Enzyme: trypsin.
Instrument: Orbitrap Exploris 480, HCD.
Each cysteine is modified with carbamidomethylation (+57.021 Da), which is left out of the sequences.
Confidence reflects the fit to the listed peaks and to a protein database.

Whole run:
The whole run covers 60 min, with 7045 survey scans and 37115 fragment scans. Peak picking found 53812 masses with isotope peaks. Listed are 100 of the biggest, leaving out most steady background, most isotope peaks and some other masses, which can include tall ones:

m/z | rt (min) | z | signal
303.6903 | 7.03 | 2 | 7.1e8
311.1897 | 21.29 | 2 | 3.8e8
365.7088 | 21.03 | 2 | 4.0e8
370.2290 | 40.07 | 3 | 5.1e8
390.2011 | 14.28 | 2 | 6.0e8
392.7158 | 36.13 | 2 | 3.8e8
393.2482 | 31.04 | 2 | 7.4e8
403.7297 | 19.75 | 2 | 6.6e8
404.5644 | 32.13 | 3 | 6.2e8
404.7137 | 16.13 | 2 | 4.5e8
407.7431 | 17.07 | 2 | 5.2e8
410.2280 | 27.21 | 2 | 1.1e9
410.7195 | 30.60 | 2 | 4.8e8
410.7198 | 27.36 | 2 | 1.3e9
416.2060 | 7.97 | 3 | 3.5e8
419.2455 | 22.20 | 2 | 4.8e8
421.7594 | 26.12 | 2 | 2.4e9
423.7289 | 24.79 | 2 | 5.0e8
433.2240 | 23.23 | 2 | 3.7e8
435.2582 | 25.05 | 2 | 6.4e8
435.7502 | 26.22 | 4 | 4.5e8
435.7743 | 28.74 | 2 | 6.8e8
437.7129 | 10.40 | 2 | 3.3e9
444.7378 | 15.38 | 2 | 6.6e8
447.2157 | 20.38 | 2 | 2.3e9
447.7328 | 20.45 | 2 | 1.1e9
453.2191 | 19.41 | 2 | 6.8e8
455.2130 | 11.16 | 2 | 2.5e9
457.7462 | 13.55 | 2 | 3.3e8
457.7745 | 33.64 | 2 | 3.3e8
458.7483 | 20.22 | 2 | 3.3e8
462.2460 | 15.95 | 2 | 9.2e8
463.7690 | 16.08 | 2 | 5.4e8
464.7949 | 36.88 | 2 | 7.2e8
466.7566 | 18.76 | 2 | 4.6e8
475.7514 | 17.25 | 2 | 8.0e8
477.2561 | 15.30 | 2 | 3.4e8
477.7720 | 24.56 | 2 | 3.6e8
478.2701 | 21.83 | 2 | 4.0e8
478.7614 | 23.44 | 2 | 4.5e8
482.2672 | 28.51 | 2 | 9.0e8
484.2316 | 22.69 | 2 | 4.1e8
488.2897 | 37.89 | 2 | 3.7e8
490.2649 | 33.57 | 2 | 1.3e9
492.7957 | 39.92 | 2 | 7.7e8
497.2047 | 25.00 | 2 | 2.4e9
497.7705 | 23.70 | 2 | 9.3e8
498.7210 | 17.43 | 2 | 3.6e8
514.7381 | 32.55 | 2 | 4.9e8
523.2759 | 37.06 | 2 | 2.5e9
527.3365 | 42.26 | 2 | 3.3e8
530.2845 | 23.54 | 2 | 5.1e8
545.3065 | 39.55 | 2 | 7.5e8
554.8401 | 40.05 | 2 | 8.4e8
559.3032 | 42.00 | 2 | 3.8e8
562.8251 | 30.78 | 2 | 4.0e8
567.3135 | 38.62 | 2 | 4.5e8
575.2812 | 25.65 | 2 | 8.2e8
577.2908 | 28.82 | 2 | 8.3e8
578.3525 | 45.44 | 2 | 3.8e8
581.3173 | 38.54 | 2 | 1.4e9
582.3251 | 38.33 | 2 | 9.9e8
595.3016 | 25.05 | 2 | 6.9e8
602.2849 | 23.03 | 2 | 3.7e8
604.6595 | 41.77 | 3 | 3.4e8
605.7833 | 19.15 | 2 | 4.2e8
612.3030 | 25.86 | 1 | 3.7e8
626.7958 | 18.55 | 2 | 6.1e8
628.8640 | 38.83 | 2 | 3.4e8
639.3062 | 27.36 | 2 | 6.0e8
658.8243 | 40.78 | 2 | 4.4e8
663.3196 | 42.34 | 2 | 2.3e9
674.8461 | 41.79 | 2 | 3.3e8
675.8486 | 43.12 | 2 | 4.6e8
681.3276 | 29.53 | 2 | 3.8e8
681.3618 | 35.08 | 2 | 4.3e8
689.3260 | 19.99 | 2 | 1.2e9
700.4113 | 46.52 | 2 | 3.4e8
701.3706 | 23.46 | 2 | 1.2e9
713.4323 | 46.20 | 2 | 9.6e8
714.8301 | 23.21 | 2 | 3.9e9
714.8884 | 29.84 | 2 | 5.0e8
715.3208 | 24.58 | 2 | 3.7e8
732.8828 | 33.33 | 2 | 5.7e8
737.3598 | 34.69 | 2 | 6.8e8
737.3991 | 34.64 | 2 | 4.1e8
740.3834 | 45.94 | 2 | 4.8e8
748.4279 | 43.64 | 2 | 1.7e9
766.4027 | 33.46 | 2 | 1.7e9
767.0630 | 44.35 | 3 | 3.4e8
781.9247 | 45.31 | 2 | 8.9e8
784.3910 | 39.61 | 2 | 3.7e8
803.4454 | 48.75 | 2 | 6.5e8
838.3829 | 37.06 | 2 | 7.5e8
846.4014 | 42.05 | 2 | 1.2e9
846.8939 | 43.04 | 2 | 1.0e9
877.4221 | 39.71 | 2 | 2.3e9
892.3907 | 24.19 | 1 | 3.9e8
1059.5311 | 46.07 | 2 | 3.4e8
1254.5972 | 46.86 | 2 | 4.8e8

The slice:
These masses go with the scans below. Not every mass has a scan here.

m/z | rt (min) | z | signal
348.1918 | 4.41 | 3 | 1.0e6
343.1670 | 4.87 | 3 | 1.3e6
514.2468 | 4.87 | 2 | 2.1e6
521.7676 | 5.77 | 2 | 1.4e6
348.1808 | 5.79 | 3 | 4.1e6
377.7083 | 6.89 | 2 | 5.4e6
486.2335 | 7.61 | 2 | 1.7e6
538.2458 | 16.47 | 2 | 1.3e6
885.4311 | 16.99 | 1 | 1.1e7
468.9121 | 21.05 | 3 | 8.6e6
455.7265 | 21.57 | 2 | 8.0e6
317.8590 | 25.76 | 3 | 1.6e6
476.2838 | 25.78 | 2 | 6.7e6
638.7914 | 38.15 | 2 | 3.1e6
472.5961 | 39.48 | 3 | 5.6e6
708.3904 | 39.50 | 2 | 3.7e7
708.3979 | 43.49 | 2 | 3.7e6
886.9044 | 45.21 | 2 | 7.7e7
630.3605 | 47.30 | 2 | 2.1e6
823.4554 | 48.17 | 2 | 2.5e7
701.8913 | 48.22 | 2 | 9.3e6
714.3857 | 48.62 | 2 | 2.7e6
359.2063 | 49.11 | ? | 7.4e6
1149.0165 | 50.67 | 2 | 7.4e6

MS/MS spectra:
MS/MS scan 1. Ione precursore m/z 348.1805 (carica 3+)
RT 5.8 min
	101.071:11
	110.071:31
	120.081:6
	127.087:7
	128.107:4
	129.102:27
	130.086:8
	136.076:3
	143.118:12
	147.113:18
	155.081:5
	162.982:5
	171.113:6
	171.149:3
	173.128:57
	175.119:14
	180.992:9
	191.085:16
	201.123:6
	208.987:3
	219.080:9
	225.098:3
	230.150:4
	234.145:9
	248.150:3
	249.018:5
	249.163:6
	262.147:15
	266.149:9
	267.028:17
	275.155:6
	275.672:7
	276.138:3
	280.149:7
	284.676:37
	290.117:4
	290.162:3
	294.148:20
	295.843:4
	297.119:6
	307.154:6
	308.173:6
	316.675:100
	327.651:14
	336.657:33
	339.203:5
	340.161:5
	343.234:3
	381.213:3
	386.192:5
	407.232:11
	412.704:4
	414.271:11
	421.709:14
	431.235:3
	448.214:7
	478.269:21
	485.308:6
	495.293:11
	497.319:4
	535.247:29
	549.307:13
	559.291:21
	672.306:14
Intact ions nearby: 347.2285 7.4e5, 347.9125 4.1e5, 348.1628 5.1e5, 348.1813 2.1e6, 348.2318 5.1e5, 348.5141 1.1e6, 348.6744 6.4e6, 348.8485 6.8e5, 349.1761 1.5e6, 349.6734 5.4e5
Annotated peaks:
m/z 175.119: y1+
m/z 448.214: y4+
m/z 535.247: y5+
m/z 672.306: y6+
m/z 336.657: y6++
m/z 386.192: y7++
m/z 421.709: y8++
m/z 201.123: b2+
m/z 327.651: y6-H2O++
m/z 412.704: y8-H2O++
m/z 173.128: a2+
m/z 308.173: int(AVH)
m/z 110.071: immonium H
Peptide call: TVAVHSSADR, probability 99%

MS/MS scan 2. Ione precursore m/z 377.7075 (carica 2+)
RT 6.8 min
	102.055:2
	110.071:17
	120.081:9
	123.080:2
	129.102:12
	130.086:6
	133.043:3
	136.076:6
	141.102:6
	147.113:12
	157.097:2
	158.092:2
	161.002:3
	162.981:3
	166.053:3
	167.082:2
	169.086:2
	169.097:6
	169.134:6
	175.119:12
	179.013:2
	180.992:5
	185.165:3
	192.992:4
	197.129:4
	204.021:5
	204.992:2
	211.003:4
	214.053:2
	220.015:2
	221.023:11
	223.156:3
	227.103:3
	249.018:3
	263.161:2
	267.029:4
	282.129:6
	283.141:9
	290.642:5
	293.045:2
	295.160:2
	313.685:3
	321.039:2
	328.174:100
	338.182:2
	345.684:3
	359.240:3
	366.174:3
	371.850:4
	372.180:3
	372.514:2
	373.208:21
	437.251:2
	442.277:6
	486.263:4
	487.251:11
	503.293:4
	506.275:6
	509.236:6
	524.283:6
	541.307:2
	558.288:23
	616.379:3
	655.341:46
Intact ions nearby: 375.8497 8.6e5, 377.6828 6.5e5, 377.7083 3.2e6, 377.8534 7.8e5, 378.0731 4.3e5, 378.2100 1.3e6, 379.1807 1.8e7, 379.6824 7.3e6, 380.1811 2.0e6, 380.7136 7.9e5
Annotated peaks:
m/z 147.113: y1+
m/z 373.208: y3+
m/z 487.251: y4+
m/z 558.288: y5+
m/z 655.341: y6+
m/z 328.174: y6++
m/z 197.129: b2+
m/z 129.102: y1-H2O+
m/z 130.086: y1-NH3+
m/z 169.134: a2+
m/z 141.102: int(PA-CO)
m/z 169.097: int(PA)
m/z 227.103: int(PE)
m/z 283.141: int(PAN)
m/z 509.236: int(PANPE)
m/z 102.055: immonium E
Peptide call: VPANPEK, probability 99%

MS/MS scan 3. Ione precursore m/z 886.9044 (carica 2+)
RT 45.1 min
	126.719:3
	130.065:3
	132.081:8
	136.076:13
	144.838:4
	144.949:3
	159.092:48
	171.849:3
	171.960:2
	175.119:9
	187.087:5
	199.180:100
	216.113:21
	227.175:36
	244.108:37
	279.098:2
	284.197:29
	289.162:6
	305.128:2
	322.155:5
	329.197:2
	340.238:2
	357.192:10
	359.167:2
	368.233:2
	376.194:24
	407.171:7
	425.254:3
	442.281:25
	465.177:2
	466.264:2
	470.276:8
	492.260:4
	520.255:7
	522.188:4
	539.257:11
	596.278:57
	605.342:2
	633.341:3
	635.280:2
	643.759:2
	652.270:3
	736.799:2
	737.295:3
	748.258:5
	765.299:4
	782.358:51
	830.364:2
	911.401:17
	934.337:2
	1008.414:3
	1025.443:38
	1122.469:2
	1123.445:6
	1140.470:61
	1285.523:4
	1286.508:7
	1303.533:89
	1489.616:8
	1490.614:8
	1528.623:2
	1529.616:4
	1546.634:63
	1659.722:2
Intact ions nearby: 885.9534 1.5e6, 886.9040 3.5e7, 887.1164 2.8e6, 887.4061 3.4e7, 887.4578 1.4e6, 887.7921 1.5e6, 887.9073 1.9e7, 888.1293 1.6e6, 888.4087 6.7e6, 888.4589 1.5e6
Annotated peaks:
m/z 175.119: y1+
m/z 289.162: y2+
m/z 376.194: y3+
m/z 539.257: y4+
m/z 596.278: y5+
m/z 782.358: y6+
m/z 911.401: y7+
m/z 1025.443: y8+
m/z 1140.470: y9+
m/z 1303.533: y10+
m/z 652.270: y10++
m/z 1489.616: y11+
m/z 1546.634: y12+
m/z 1659.722: y13+
m/z 830.364: y13++
m/z 227.175: b2+
m/z 284.197: b3+
m/z 470.276: b4+
m/z 633.341: b5+
m/z 359.167: y3-NH3+
m/z 1008.414: y8-NH3+
m/z 1122.469: y9-H2O+
m/z 1123.445: y9-NH3+
m/z 1285.523: y10-H2O+
m/z 1286.508: y10-NH3+
m/z 643.759: y10-NH3++
m/z 736.799: y11-NH3++
m/z 1528.623: y12-H2O+
m/z 1529.616: y12-NH3+
m/z 199.180: a2+
m/z 442.281: a4+
m/z 605.342: a5+
m/z 216.113: int(GW-CO)
m/z 244.108: int(GW)
m/z 279.098: int(YD)
m/z 357.192: int(IGW)
m/z 407.171: int(GWY)
m/z 465.177: int(WYD)
m/z 520.255: int(IGWY)
m/z 136.076: immonium Y
m/z 159.092: immonium W
m/z 737.295: y11-NH3++ iso1
m/z 1490.614: y11+ iso1
Peptide call: IIGWYDNEWGYSNR, probability 99%

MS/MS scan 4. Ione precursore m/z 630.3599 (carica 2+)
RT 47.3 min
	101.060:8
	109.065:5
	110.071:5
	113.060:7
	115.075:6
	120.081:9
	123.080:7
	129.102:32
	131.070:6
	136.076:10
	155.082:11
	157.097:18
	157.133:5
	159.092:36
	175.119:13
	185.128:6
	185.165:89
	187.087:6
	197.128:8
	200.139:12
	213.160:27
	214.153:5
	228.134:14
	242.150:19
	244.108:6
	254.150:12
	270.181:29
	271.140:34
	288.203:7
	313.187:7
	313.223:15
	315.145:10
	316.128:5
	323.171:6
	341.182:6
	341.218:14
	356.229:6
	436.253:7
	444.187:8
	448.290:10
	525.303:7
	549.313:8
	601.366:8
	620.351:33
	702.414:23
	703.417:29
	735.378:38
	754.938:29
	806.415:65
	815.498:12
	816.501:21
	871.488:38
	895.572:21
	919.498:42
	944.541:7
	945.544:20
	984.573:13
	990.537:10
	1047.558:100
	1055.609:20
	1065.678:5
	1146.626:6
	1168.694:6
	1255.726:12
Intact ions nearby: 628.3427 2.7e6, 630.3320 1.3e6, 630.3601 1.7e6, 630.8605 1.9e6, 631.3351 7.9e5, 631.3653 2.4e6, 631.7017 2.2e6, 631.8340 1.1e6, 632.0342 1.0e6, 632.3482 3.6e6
Annotated peaks:
m/z 175.119: y1+
m/z 549.313: y4+
m/z 620.351: y5+
m/z 735.378: y6+
m/z 806.415: y7+
m/z 919.498: y8+
m/z 990.537: y9+
m/z 1047.558: y10+
m/z 1146.626: y11+
m/z 213.160: b2+
m/z 270.181: b3+
m/z 341.218: b4+
m/z 185.165: a2+
m/z 313.223: a4+
m/z 129.102: int(VG-CO)
m/z 157.097: int(VG)
m/z 157.133: int(AL-CO)
m/z 185.128: int(AL)
m/z 200.139: int(LN-CO)
m/z 228.134: int(LN)
m/z 242.150: int(GAL)
m/z 313.187: int(GALA)
m/z 120.081: immonium F
Peptide call: LVGALADALNFR, probability 99%

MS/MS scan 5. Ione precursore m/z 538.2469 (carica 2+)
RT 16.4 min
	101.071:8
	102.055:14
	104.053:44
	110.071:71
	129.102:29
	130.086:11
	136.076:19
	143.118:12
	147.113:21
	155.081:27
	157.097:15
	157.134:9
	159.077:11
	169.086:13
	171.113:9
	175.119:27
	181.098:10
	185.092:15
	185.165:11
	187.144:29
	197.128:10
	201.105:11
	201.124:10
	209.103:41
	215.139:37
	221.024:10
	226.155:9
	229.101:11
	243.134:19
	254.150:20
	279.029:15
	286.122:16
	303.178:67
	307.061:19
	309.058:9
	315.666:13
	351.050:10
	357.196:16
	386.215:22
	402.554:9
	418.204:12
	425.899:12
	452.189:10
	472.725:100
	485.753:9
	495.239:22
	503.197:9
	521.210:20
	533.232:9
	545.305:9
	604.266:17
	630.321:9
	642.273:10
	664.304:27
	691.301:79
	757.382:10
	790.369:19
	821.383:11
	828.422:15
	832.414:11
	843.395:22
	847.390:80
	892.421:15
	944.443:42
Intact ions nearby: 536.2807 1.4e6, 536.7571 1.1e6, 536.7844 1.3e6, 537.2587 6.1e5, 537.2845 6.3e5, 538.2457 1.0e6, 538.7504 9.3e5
Annotated peaks:
m/z 175.119: y1+
m/z 303.178: y2+
m/z 418.204: y3+
m/z 533.232: y4+
m/z 604.266: y5+
m/z 691.301: y6+
m/z 790.369: y7+
m/z 847.390: y8+
m/z 944.443: y9+
m/z 472.725: y9++
m/z 229.101: b2+
m/z 286.122: b3+
m/z 201.105: a2+
m/z 254.150: int(PGV)
m/z 101.071: immonium Q
m/z 104.053: immonium M
Peptide call: MPGVSADDQR, probability 99%

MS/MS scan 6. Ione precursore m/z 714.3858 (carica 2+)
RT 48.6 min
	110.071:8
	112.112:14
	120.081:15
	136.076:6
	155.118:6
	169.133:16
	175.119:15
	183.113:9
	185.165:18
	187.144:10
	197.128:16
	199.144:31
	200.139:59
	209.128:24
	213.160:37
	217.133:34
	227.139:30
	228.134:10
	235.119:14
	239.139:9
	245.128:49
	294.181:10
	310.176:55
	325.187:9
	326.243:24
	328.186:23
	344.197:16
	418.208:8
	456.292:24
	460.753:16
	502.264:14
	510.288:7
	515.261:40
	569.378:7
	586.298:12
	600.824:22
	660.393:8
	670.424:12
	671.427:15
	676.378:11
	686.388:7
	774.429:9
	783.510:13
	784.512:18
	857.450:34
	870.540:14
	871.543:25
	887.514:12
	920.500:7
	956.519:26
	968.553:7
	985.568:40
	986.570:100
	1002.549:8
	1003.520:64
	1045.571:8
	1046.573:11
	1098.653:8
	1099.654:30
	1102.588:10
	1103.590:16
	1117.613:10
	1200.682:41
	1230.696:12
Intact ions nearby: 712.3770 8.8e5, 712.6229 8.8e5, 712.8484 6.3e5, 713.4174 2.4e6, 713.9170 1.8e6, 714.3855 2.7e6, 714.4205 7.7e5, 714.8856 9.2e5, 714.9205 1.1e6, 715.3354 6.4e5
Annotated peaks:
m/z 418.208: y3+
m/z 515.261: y4+
m/z 586.298: y5+
m/z 857.450: y8+
m/z 956.519: y9+
m/z 1103.590: y10+
m/z 600.824: y11++
m/z 228.134: b2+
m/z 325.187: b3+
m/z 200.139: a2+
m/z 344.197: int(PFV)
m/z 502.264: int(PFVGT)
m/z 110.071: immonium H
m/z 120.081: immonium F
m/z 136.076: immonium Y
Peptide call: NLPFVGTLAPHVY, probability 99%

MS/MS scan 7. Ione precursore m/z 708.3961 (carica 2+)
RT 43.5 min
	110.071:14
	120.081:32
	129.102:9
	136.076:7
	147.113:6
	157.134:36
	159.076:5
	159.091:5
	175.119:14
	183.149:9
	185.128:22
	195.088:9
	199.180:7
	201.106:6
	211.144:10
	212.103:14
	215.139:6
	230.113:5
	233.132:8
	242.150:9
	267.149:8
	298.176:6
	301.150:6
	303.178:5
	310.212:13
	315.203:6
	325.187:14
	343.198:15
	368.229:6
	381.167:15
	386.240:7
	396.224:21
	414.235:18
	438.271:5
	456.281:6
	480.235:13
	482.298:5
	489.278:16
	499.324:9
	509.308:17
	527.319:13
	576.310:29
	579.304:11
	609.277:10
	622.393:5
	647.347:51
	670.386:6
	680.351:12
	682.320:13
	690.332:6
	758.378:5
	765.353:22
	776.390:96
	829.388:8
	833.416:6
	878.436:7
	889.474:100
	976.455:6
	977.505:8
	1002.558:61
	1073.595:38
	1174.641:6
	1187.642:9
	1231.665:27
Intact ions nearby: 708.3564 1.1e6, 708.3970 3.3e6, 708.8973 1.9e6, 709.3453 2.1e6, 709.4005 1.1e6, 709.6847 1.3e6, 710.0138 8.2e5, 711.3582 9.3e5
Annotated peaks:
m/z 175.119: y1+
m/z 489.278: y5+
m/z 576.310: y6+
m/z 647.347: y7+
m/z 776.390: y8+
m/z 889.474: y9+
m/z 1002.558: y10+
m/z 1073.595: y11+
m/z 1174.641: y12+
m/z 1231.665: y13+
m/z 185.128: b2+
m/z 242.150: b3+
m/z 343.198: b4+
m/z 414.235: b5+
m/z 527.319: b6+
m/z 758.378: y8-H2O+
m/z 325.187: b4-H2O+
m/z 396.224: b5-H2O+
m/z 509.308: b6-H2O+
m/z 622.393: b7-H2O+
m/z 157.134: a2+
m/z 315.203: a4+
m/z 386.240: a5+
m/z 499.324: a6+
m/z 159.076: int(GT)
m/z 212.103: int(GTA-H2O)
m/z 230.113: int(GTA)
Peptide call: ALGTALLEASGGSLR, probability 99%

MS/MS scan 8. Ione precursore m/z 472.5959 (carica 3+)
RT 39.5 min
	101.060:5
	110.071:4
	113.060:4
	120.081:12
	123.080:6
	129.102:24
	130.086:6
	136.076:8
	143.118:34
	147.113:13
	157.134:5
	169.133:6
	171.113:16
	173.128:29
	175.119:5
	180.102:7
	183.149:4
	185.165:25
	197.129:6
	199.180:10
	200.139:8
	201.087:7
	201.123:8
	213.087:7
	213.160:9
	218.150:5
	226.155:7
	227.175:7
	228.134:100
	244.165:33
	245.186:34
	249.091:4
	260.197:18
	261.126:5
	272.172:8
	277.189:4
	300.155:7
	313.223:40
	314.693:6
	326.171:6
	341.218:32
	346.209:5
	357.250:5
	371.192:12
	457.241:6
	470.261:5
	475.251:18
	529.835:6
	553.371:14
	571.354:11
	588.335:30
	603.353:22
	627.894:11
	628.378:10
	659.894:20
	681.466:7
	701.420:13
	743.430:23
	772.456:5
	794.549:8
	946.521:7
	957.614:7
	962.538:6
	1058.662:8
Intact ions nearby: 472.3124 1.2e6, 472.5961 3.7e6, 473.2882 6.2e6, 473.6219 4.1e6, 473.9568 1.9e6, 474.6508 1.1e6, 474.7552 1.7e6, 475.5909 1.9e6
Annotated peaks:
m/z 147.113: y1+
m/z 218.150: y2+
m/z 346.209: y3+
m/z 475.251: y4+
m/z 588.335: y5+
m/z 701.420: y6+
m/z 772.456: y7+
m/z 946.521: y9+
m/z 171.113: b2+
m/z 300.155: b3+
m/z 371.192: b4+
m/z 470.261: b5+
m/z 129.102: y1-H2O+
m/z 130.086: y1-NH3+
m/z 200.139: y2-H2O+
m/z 201.123: y2-NH3+
m/z 457.241: y4-H2O+
m/z 143.118: a2+
Peptide call: AVEAVSSALLEQAK, probability 99%
Likely also present: VLM[Oxidation]TYLKPVLPK, charge 3, m/z 473.29; its peaks: b2+ 213.160, y2+ 244.165, y3+ 357.250, y5+ 553.371, y6+ 681.466, y7+ 794.549, y8+ 957.614, b8+ 962.538, y9+ 1058.662

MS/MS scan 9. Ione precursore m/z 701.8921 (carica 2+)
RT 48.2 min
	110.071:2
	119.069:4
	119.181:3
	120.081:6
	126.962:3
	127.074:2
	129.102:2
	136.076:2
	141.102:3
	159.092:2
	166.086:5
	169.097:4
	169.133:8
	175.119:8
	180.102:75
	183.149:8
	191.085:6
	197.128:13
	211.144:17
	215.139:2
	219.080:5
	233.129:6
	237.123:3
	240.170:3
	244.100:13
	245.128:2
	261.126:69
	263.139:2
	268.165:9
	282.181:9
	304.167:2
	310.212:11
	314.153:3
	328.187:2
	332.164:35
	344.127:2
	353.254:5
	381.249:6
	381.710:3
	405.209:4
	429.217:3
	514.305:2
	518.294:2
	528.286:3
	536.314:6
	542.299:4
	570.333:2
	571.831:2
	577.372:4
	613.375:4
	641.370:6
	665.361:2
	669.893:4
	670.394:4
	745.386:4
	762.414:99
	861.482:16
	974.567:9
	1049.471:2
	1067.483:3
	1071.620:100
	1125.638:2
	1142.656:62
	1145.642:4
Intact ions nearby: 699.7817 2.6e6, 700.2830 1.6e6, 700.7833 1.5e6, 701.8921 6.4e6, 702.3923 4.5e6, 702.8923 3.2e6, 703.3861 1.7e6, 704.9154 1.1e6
Annotated peaks:
m/z 175.119: y1+
m/z 405.209: y3+
m/z 518.294: y4+
m/z 665.361: y5+
m/z 762.414: y6+
m/z 381.710: y6++
m/z 861.482: y7+
m/z 974.567: y8+
m/z 1071.620: y9+
m/z 536.314: y9++
m/z 1142.656: y10+
m/z 571.831: y10++
m/z 261.126: b2+
m/z 332.164: b3+
m/z 429.217: b4+
m/z 542.299: b5+
m/z 641.370: b6+
m/z 745.386: y6-NH3+
m/z 1125.638: y10-NH3+
m/z 197.128: b2-CH4SO+
m/z 268.165: b3-CH4SO+
m/z 314.153: b3-H2O+
m/z 577.372: b6-CH4SO+
m/z 233.129: a2+
m/z 514.305: a5+
m/z 613.375: a6+
m/z 669.893: precursor-CH4SO++
m/z 141.102: int(AP-CO)
m/z 169.097: int(AP)
m/z 183.149: int(PL-CO)
m/z 191.085: int(M[Oxidation]A-CO)
m/z 211.144: int(PL)
m/z 215.139: int(IT)
m/z 219.080: int(M[Oxidation]A)
m/z 245.128: int(PF)
m/z 282.181: int(APL)
m/z 310.212: int(PLV)
m/z 381.249: int(APLV)
m/z 120.081: immonium F
m/z 670.394: precursor-CH4SO++ iso1
Peptide call: LM[Oxidation]APLVPFITER, probability 99%

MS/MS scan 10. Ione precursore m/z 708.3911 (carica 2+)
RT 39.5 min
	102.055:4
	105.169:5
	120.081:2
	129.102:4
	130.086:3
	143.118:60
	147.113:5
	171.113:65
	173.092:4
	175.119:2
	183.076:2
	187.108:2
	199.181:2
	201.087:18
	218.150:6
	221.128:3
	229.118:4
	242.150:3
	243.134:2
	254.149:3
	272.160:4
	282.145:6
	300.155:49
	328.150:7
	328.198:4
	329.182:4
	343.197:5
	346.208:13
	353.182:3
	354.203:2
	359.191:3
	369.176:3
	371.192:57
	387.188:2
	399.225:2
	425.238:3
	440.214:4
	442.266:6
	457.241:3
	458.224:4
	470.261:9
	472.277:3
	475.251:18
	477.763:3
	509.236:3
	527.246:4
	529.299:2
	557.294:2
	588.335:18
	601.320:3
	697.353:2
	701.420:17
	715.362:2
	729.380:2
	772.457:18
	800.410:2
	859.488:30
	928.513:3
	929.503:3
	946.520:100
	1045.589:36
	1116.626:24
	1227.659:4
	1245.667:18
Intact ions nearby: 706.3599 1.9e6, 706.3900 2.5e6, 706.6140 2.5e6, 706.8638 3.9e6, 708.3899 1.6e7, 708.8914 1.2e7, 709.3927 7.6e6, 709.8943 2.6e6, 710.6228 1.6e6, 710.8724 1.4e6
Same neutral mass as scan 8, in a different charge state and at about the same time. Shared peaks include scan 8's y1+, y2+, y3+, y4+, y5+, y6+, y7+ and y9+.
Annotated peaks:
m/z 147.113: y1+
m/z 218.150: y2+
m/z 346.208: y3+
m/z 475.251: y4+
m/z 588.335: y5+
m/z 701.420: y6+
m/z 772.457: y7+
m/z 859.488: y8+
m/z 946.520: y9+
m/z 1045.589: y10+
m/z 1116.626: y11+
m/z 1245.667: y12+
m/z 171.113: b2+
m/z 300.155: b3+
m/z 371.192: b4+
m/z 470.261: b5+
m/z 557.294: b6+
m/z 715.362: b8+
m/z 129.102: y1-H2O+
m/z 130.086: y1-NH3+
m/z 328.198: y3-H2O+
m/z 329.182: y3-NH3+
m/z 457.241: y4-H2O+
m/z 458.224: y4-NH3+
m/z 928.513: y9-H2O+
m/z 1227.659: y12-H2O+
m/z 282.145: b3-H2O+
m/z 353.182: b4-H2O+
m/z 697.353: b8-H2O+
m/z 143.118: a2+
m/z 272.160: a3+
m/z 343.197: a4+
m/z 442.266: a5+
m/z 529.299: a6+
m/z 173.092: int(EA-CO)
m/z 183.076: int(EA-H2O)
m/z 187.108: int(VS)
m/z 201.087: int(EA)
m/z 229.118: int(VE)
m/z 243.134: int(LE)
m/z 359.191: int(SSAL)
m/z 387.188: int(EAVS)
m/z 399.225: int(VEAV)
m/z 102.055: immonium E
Peptide call: AVEAVSSALLEQAK, probability 99%

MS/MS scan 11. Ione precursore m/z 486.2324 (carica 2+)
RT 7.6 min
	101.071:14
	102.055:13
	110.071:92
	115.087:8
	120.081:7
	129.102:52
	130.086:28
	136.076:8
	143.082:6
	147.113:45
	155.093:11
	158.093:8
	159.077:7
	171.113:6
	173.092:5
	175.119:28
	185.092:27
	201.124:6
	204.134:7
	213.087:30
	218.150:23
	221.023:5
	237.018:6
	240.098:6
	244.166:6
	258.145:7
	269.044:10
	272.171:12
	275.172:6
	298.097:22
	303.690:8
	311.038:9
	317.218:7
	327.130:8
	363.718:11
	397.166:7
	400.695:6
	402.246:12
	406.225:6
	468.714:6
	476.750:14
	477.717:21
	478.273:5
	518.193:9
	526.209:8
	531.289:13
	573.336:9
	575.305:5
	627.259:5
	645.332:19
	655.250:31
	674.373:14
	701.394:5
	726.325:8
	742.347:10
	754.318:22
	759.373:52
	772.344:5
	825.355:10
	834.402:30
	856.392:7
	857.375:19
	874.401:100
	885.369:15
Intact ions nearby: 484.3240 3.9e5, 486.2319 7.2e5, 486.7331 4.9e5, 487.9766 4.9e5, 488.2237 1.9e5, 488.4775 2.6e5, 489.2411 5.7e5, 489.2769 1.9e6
Annotated peaks:
m/z 147.113: y1+
m/z 218.150: y2+
m/z 317.218: y3+
m/z 575.305: y5+
m/z 674.373: y6+
m/z 834.402: y7+
m/z 298.097: b2+
m/z 397.166: b3+
m/z 526.209: b4+
m/z 655.250: b5+
m/z 754.318: b6+
m/z 825.355: b7+
m/z 129.102: y1-H2O+
m/z 130.086: y1-NH3+
m/z 201.124: y2-NH3+
m/z 627.259: a5+
m/z 726.325: a6+
m/z 477.717: precursor-NH3++
m/z 518.193: int(CVEE)
m/z 102.055: immonium E
m/z 110.071: immonium H
Peptide call: HCVEEVAK, probability 99%

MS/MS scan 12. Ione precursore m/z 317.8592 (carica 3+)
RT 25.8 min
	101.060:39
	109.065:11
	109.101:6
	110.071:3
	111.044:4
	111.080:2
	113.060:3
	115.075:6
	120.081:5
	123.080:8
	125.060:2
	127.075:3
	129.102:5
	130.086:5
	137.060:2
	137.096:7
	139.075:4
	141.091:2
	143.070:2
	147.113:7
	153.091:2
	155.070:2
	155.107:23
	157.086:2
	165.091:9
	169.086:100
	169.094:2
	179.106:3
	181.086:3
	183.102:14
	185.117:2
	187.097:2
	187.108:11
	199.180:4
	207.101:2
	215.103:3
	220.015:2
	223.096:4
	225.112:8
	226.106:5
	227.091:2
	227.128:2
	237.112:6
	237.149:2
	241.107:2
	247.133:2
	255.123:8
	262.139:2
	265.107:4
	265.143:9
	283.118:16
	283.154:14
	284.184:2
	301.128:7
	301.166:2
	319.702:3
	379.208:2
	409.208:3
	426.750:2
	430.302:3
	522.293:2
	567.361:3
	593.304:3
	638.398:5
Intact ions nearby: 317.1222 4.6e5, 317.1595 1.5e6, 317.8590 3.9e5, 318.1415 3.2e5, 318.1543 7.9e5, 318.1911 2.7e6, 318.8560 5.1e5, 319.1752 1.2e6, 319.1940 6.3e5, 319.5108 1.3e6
Annotated peaks:
m/z 147.113: y1+
m/z 430.302: y4+
m/z 567.361: y5+
m/z 284.184: y5++
m/z 638.398: y6+
m/z 319.702: y6++
m/z 426.750: y8++
m/z 215.103: b2+
m/z 129.102: y1-H2O+
m/z 130.086: y1-NH3+
m/z 187.108: a2+
m/z 110.071: immonium H
Peptide call: VDVAHGLIK, probability 90%

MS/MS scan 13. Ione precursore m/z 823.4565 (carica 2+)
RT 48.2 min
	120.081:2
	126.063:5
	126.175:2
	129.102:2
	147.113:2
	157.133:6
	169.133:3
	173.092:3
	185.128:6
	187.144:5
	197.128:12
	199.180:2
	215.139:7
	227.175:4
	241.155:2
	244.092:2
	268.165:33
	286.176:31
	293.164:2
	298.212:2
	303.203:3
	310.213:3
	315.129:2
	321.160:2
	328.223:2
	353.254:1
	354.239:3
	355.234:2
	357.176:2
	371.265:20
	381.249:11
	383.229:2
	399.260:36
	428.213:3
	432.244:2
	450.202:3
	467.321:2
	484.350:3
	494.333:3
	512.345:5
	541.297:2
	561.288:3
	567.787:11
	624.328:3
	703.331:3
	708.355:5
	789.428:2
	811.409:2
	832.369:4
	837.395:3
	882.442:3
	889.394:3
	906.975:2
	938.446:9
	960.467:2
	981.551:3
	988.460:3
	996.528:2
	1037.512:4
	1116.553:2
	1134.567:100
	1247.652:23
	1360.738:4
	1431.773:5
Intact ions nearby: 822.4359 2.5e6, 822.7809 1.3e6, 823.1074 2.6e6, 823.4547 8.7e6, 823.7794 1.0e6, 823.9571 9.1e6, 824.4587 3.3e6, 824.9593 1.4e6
Annotated peaks:
m/z 147.113: y1+
m/z 303.203: y3+
m/z 432.244: y4+
m/z 561.288: y5+
m/z 708.355: y6+
m/z 837.395: y7+
m/z 938.446: y8+
m/z 1037.512: y9+
m/z 1134.567: y10+
m/z 567.787: y10++
m/z 1247.652: y11+
m/z 624.328: y11++
m/z 1360.738: y12+
m/z 1431.773: y13+
m/z 215.139: b2+
m/z 286.176: b3+
m/z 399.260: b4+
m/z 512.345: b5+
m/z 129.102: y1-H2O+
m/z 1116.553: y10-H2O+
m/z 197.128: b2-H2O+
m/z 268.165: b3-H2O+
m/z 381.249: b4-H2O+
m/z 494.333: b5-H2O+
m/z 187.144: a2+
m/z 371.265: a4+
m/z 484.350: a5+
m/z 173.092: int(TA)
m/z 199.180: int(IL-CO)
m/z 227.175: int(IL)
m/z 298.212: int(AIL)
m/z 310.213: int(LPV)
m/z 703.331: int(PVTEFE)
m/z 120.081: immonium F
Peptide call: ITAILPVTEFEEGVK, probability 99%
Likely also present: IADQLIVGGGIANTFIAAQGHDVGK, charge 3, m/z 822.44; its peaks: b2+ 185.128, b4+ 428.213, b5+ 541.297, y8+ 811.409, y9+ 882.442

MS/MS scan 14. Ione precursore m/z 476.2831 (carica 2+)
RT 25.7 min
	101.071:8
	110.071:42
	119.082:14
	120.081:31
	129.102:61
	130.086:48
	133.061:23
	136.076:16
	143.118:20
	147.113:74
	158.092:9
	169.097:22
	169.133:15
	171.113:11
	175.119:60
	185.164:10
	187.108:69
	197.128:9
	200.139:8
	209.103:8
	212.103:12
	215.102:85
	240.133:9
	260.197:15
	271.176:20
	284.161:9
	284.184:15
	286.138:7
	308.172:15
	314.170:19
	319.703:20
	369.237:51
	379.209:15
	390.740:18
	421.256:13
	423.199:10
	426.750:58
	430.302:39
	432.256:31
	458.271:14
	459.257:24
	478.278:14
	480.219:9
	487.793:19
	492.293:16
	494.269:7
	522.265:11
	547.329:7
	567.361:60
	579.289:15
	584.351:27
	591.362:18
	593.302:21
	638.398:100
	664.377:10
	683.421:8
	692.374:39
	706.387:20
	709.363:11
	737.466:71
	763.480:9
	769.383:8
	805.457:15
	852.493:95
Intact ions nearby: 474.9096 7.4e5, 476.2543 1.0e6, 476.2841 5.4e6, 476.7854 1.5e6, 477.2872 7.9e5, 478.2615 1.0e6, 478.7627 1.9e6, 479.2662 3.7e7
Same neutral mass as scan 12, in a different charge state and at about the same time. The peaks in common include that scan's b2+, y1+, y4+, y5+, y5++, y6+, y6++ and y8++.
Annotated peaks:
m/z 147.113: y1+
m/z 260.197: y2+
m/z 430.302: y4+
m/z 567.361: y5+
m/z 284.184: y5++
m/z 638.398: y6+
m/z 319.703: y6++
m/z 737.466: y7+
m/z 369.237: y7++
m/z 852.493: y8+
m/z 426.750: y8++
m/z 215.102: b2+
m/z 314.170: b3+
m/z 522.265: b5+
m/z 579.289: b6+
m/z 692.374: b7+
m/z 805.457: b8+
m/z 129.102: y1-H2O+
m/z 130.086: y1-NH3+
m/z 187.108: a2+
m/z 494.269: a5+
m/z 664.377: a7+
m/z 143.118: int(VA-CO)
m/z 171.113: int(VA)
m/z 209.103: int(AH)
m/z 286.138: int(DVA)
m/z 308.172: int(VAH)
m/z 379.209: int(AHGL)
m/z 421.256: int(HGLI)
m/z 423.199: int(DVAH)
m/z 110.071: immonium H
Peptide call: VDVAHGLIK, probability 99%

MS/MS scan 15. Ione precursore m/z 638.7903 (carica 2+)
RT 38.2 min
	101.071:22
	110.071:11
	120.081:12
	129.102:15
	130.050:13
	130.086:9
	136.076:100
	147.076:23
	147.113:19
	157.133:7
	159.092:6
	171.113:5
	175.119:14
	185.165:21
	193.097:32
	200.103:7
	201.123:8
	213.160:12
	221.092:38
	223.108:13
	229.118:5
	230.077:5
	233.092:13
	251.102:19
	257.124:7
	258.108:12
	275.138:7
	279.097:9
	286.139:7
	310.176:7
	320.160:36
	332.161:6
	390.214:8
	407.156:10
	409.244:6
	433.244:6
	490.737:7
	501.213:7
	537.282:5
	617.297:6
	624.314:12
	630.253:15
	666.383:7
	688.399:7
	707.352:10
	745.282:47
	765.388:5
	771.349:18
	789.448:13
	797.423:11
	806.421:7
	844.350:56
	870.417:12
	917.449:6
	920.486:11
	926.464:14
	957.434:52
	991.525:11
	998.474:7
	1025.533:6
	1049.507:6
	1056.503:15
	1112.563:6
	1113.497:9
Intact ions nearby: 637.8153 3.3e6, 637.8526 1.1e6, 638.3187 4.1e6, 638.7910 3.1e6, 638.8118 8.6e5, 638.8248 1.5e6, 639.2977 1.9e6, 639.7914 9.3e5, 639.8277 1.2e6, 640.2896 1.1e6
Annotated peaks:
m/z 147.113: y1+
m/z 390.214: y3+
m/z 537.282: y4+
m/z 624.314: y5+
m/z 771.349: y6+
m/z 870.417: y7+
m/z 998.474: y8+
m/z 1113.497: y9+
m/z 279.097: b2+
m/z 407.156: b3+
m/z 129.102: y1-H2O+
m/z 130.086: y1-NH3+
m/z 707.352: y6-CH4SO+
m/z 806.421: y7-CH4SO+
m/z 490.737: y8-H2O++
m/z 1049.507: y9-CH4SO+
m/z 251.102: a2+
m/z 101.071: immonium Q
m/z 120.081: immonium F
m/z 136.076: immonium Y
m/z 159.092: immonium W
Peptide call: YDQVM[Oxidation]SFGWK, probability 90%

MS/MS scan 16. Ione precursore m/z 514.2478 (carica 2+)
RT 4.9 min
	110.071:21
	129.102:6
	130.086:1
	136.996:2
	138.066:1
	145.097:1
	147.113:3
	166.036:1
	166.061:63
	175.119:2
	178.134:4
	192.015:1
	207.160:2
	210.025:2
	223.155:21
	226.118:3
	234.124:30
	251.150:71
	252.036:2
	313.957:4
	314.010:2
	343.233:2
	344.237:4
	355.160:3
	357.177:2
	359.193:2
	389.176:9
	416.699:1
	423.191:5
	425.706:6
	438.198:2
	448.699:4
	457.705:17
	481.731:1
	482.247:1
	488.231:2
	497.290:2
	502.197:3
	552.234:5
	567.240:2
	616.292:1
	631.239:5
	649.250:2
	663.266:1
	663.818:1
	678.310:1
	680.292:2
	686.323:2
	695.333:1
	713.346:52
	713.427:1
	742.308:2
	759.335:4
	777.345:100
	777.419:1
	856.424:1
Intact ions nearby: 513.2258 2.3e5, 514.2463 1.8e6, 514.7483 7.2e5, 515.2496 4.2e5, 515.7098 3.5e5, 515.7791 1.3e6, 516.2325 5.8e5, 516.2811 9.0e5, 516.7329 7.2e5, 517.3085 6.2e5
Annotated peaks:
m/z 147.113: y1+
m/z 423.191: y3+
m/z 552.234: y4+
m/z 680.292: y5+
m/z 777.345: y6+
m/z 389.176: y6++
m/z 457.705: y7++
m/z 251.150: b2+
m/z 129.102: y1-H2O+
m/z 130.086: y1-NH3+
m/z 359.193: y3-CH4SO+
m/z 616.292: y5-CH4SO+
m/z 663.266: y5-NH3+
m/z 713.346: y6-CH4SO+
m/z 759.335: y6-H2O+
m/z 357.177: y6-CH4SO++
m/z 425.706: y7-CH4SO++
m/z 448.699: y7-H2O++
m/z 223.155: a2+
m/z 482.247: precursor-CH4SO++
m/z 226.118: int(PQ)
m/z 355.160: int(PQE)
m/z 502.197: int(PQEM[Oxidation])
m/z 631.239: int(PQEM[Oxidation]E)
m/z 110.071: immonium H
Peptide call: IHPQEM[Oxidation]EK, probability 99%

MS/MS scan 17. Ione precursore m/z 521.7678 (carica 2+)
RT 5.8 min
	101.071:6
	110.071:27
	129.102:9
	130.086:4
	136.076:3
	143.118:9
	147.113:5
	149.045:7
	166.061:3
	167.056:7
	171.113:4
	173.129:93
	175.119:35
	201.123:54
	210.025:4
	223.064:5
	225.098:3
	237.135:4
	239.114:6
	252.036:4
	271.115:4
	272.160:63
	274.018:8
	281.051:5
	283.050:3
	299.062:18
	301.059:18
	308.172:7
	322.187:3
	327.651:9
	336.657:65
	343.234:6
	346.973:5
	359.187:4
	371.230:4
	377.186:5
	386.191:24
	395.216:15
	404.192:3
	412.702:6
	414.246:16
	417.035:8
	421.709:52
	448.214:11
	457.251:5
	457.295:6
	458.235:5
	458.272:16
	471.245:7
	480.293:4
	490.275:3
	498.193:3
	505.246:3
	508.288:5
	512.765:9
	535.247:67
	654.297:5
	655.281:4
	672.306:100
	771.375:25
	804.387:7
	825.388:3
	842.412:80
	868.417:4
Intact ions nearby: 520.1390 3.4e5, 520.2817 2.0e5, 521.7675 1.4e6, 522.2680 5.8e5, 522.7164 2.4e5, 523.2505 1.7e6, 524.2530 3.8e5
Same neutral mass as scan 1, in a different charge state and at about the same time. Shared peaks include scan 1's b2+, y1+, y4+, y5+, y6+, y6++, y7++ and y8++.
Annotated peaks:
m/z 175.119: y1+
m/z 448.214: y4+
m/z 535.247: y5+
m/z 672.306: y6+
m/z 336.657: y6++
m/z 771.375: y7+
m/z 386.191: y7++
m/z 842.412: y8+
m/z 421.709: y8++
m/z 471.245: y9++
m/z 201.123: b2+
m/z 272.160: b3+
m/z 371.230: b4+
m/z 508.288: b5+
m/z 868.417: b9+
m/z 654.297: y6-H2O+
m/z 655.281: y6-NH3+
m/z 327.651: y6-H2O++
m/z 377.186: y7-H2O++
m/z 825.388: y8-NH3+
m/z 412.702: y8-H2O++
m/z 490.275: b5-H2O+
m/z 173.129: a2+
m/z 343.234: a4+
m/z 480.293: a5+
m/z 512.765: precursor-H2O++
m/z 143.118: int(VA-CO)
m/z 171.113: int(VA)
m/z 225.098: int(HS)
m/z 237.135: int(VH)
m/z 308.172: int(AVH)
m/z 110.071: immonium H
Peptide call: TVAVHSSADR, probability 99%

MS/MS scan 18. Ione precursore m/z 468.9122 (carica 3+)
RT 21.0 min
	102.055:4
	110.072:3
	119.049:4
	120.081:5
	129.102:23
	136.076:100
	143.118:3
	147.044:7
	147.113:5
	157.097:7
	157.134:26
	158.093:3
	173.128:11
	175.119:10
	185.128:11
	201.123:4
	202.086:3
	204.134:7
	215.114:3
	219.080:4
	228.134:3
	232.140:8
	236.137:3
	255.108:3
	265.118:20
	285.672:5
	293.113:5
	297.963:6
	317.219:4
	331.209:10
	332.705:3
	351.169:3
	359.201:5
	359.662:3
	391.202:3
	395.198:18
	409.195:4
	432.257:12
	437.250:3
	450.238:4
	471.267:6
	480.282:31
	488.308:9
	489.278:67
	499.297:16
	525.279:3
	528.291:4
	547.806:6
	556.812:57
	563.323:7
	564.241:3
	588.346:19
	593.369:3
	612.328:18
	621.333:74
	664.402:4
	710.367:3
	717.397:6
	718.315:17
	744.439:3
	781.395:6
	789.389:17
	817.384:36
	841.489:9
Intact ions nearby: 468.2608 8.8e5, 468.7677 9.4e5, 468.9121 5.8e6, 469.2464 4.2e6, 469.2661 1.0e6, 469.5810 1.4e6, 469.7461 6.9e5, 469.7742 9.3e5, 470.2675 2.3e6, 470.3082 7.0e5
Annotated peaks:
m/z 175.119: y1+
m/z 232.140: y2+
m/z 331.209: y3+
m/z 432.257: y4+
m/z 489.278: y5+
m/z 588.346: y6+
m/z 744.439: y8+
m/z 841.489: y9+
m/z 499.297: y10++
m/z 556.812: y11++
m/z 621.333: y12++
m/z 293.113: b2+
m/z 564.241: b4+
m/z 718.315: b6+
m/z 359.662: b6++
m/z 817.384: b7+
m/z 409.195: b7++
m/z 158.093: y1-NH3+
m/z 215.114: y2-NH3+
m/z 471.267: y5-H2O+
m/z 236.137: y5-H2O++
m/z 285.672: y6-H2O++
m/z 547.806: y11-H2O++
m/z 612.328: y12-H2O++
m/z 265.118: a2+
m/z 789.389: a7+
m/z 173.128: int(TV-CO)
m/z 201.123: int(TV)
m/z 102.055: immonium E
m/z 136.076: immonium Y
Peptide call: YEDRPGVVGTVGR, probability 99%
Likely also present: GVAM[Oxidation]IVM[Oxidation]GK, charge 2, m/z 469.25; its peaks: y1+ 147.113, b2+ 157.097, y2+ 204.134, b3+ 228.134, y3+ 351.169, y4+ 450.238, y5+ 563.323, y7+ 781.395

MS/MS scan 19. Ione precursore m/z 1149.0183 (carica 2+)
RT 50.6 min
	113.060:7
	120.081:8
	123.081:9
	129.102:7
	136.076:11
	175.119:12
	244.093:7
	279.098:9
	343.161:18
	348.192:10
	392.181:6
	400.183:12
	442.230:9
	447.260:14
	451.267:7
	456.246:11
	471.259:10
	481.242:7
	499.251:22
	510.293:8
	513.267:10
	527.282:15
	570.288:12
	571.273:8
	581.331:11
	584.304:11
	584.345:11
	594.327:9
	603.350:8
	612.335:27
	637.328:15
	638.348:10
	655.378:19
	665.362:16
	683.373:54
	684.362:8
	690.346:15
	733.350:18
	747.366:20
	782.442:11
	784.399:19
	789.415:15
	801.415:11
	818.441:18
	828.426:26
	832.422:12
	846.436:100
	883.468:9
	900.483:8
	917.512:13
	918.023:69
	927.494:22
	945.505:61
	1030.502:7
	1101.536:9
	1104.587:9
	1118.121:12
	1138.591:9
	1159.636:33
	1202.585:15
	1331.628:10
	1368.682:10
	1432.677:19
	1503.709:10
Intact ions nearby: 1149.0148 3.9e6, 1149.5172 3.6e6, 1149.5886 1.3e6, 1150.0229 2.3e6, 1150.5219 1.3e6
Annotated peaks:
m/z 175.119: y1+
m/z 451.267: y3+
m/z 637.328: y5+
m/z 784.399: y6+
m/z 883.468: y7+
m/z 1030.502: y8+
m/z 1101.536: y9+
m/z 1202.585: y10+
m/z 1331.628: y11+
m/z 1432.677: y12+
m/z 1503.709: y13+
m/z 279.098: b2+
m/z 392.181: b3+
m/z 1138.591: y10-CH4SO+
m/z 1368.682: y12-CH4SO+
m/z 120.081: immonium F
m/z 136.076: immonium Y
Peptide call: YDLSEDAATETAM[Oxidation]VFGELYR, probability 99%

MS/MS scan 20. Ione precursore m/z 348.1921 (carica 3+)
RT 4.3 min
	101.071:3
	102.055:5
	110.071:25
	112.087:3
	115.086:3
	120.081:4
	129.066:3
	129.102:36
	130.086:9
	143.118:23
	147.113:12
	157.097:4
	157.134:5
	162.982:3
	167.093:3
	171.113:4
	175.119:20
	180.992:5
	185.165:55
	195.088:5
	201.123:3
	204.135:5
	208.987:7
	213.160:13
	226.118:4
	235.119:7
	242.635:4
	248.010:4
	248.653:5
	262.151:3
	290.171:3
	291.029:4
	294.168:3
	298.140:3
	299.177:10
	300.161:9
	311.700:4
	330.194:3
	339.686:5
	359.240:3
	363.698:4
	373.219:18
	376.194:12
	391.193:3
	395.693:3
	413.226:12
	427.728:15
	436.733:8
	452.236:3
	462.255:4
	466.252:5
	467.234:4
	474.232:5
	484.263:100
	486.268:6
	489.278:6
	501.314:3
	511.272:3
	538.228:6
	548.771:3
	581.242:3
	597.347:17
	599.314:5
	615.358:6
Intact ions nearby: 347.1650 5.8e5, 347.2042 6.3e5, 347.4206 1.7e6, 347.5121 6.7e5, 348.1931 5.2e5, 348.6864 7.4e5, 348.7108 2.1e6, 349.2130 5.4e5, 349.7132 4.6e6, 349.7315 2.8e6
Annotated peaks:
m/z 175.119: y1+
m/z 373.219: y3+
m/z 501.314: y4+
m/z 615.358: y5+
m/z 436.733: y7++
m/z 486.268: y8++
m/z 171.113: b2+
m/z 597.347: y5-H2O+
m/z 299.177: y5-H2O++
m/z 363.698: y6-NH3++
m/z 427.728: y7-H2O++
m/z 143.118: a2+
m/z 101.071: immonium Q
m/z 112.087: immonium R-NH3
Peptide call: AVQ[Deamidated]QNKPTR, probability 55% / AVQQ[Deamidated]NKPTR, probability 40% / AVQQN[Deamidated]KPTR, probability 5%
The fragments leave the site open.

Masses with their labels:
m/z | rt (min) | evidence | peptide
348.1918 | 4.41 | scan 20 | AVQ[Deamidated]QNKPTR (site uncertain)
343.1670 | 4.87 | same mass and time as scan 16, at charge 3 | IHPQEM[Oxidation]EK
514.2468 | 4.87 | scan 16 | IHPQEM[Oxidation]EK
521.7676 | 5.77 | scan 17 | TVAVHSSADR
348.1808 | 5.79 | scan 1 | TVAVHSSADR
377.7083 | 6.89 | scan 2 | VPANPEK
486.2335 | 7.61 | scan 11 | HCVEEVAK
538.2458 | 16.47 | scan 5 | MPGVSADDQR
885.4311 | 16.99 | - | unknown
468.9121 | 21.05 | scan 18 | YEDRPGVVGTVGR
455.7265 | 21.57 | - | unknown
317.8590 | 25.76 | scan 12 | VDVAHGLIK
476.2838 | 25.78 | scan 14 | VDVAHGLIK
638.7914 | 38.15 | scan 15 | YDQVM[Oxidation]SFGWK
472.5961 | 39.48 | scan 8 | AVEAVSSALLEQAK
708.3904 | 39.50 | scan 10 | AVEAVSSALLEQAK
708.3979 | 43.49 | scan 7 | ALGTALLEASGGSLR
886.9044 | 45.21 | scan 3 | IIGWYDNEWGYSNR
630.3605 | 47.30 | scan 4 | LVGALADALNFR
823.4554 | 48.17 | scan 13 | ITAILPVTEFEEGVK
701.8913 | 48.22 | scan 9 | LM[Oxidation]APLVPFITER
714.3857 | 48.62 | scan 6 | NLPFVGTLAPHVY
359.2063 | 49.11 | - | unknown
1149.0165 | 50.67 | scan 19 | YDLSEDAATETAM[Oxidation]VFGELYR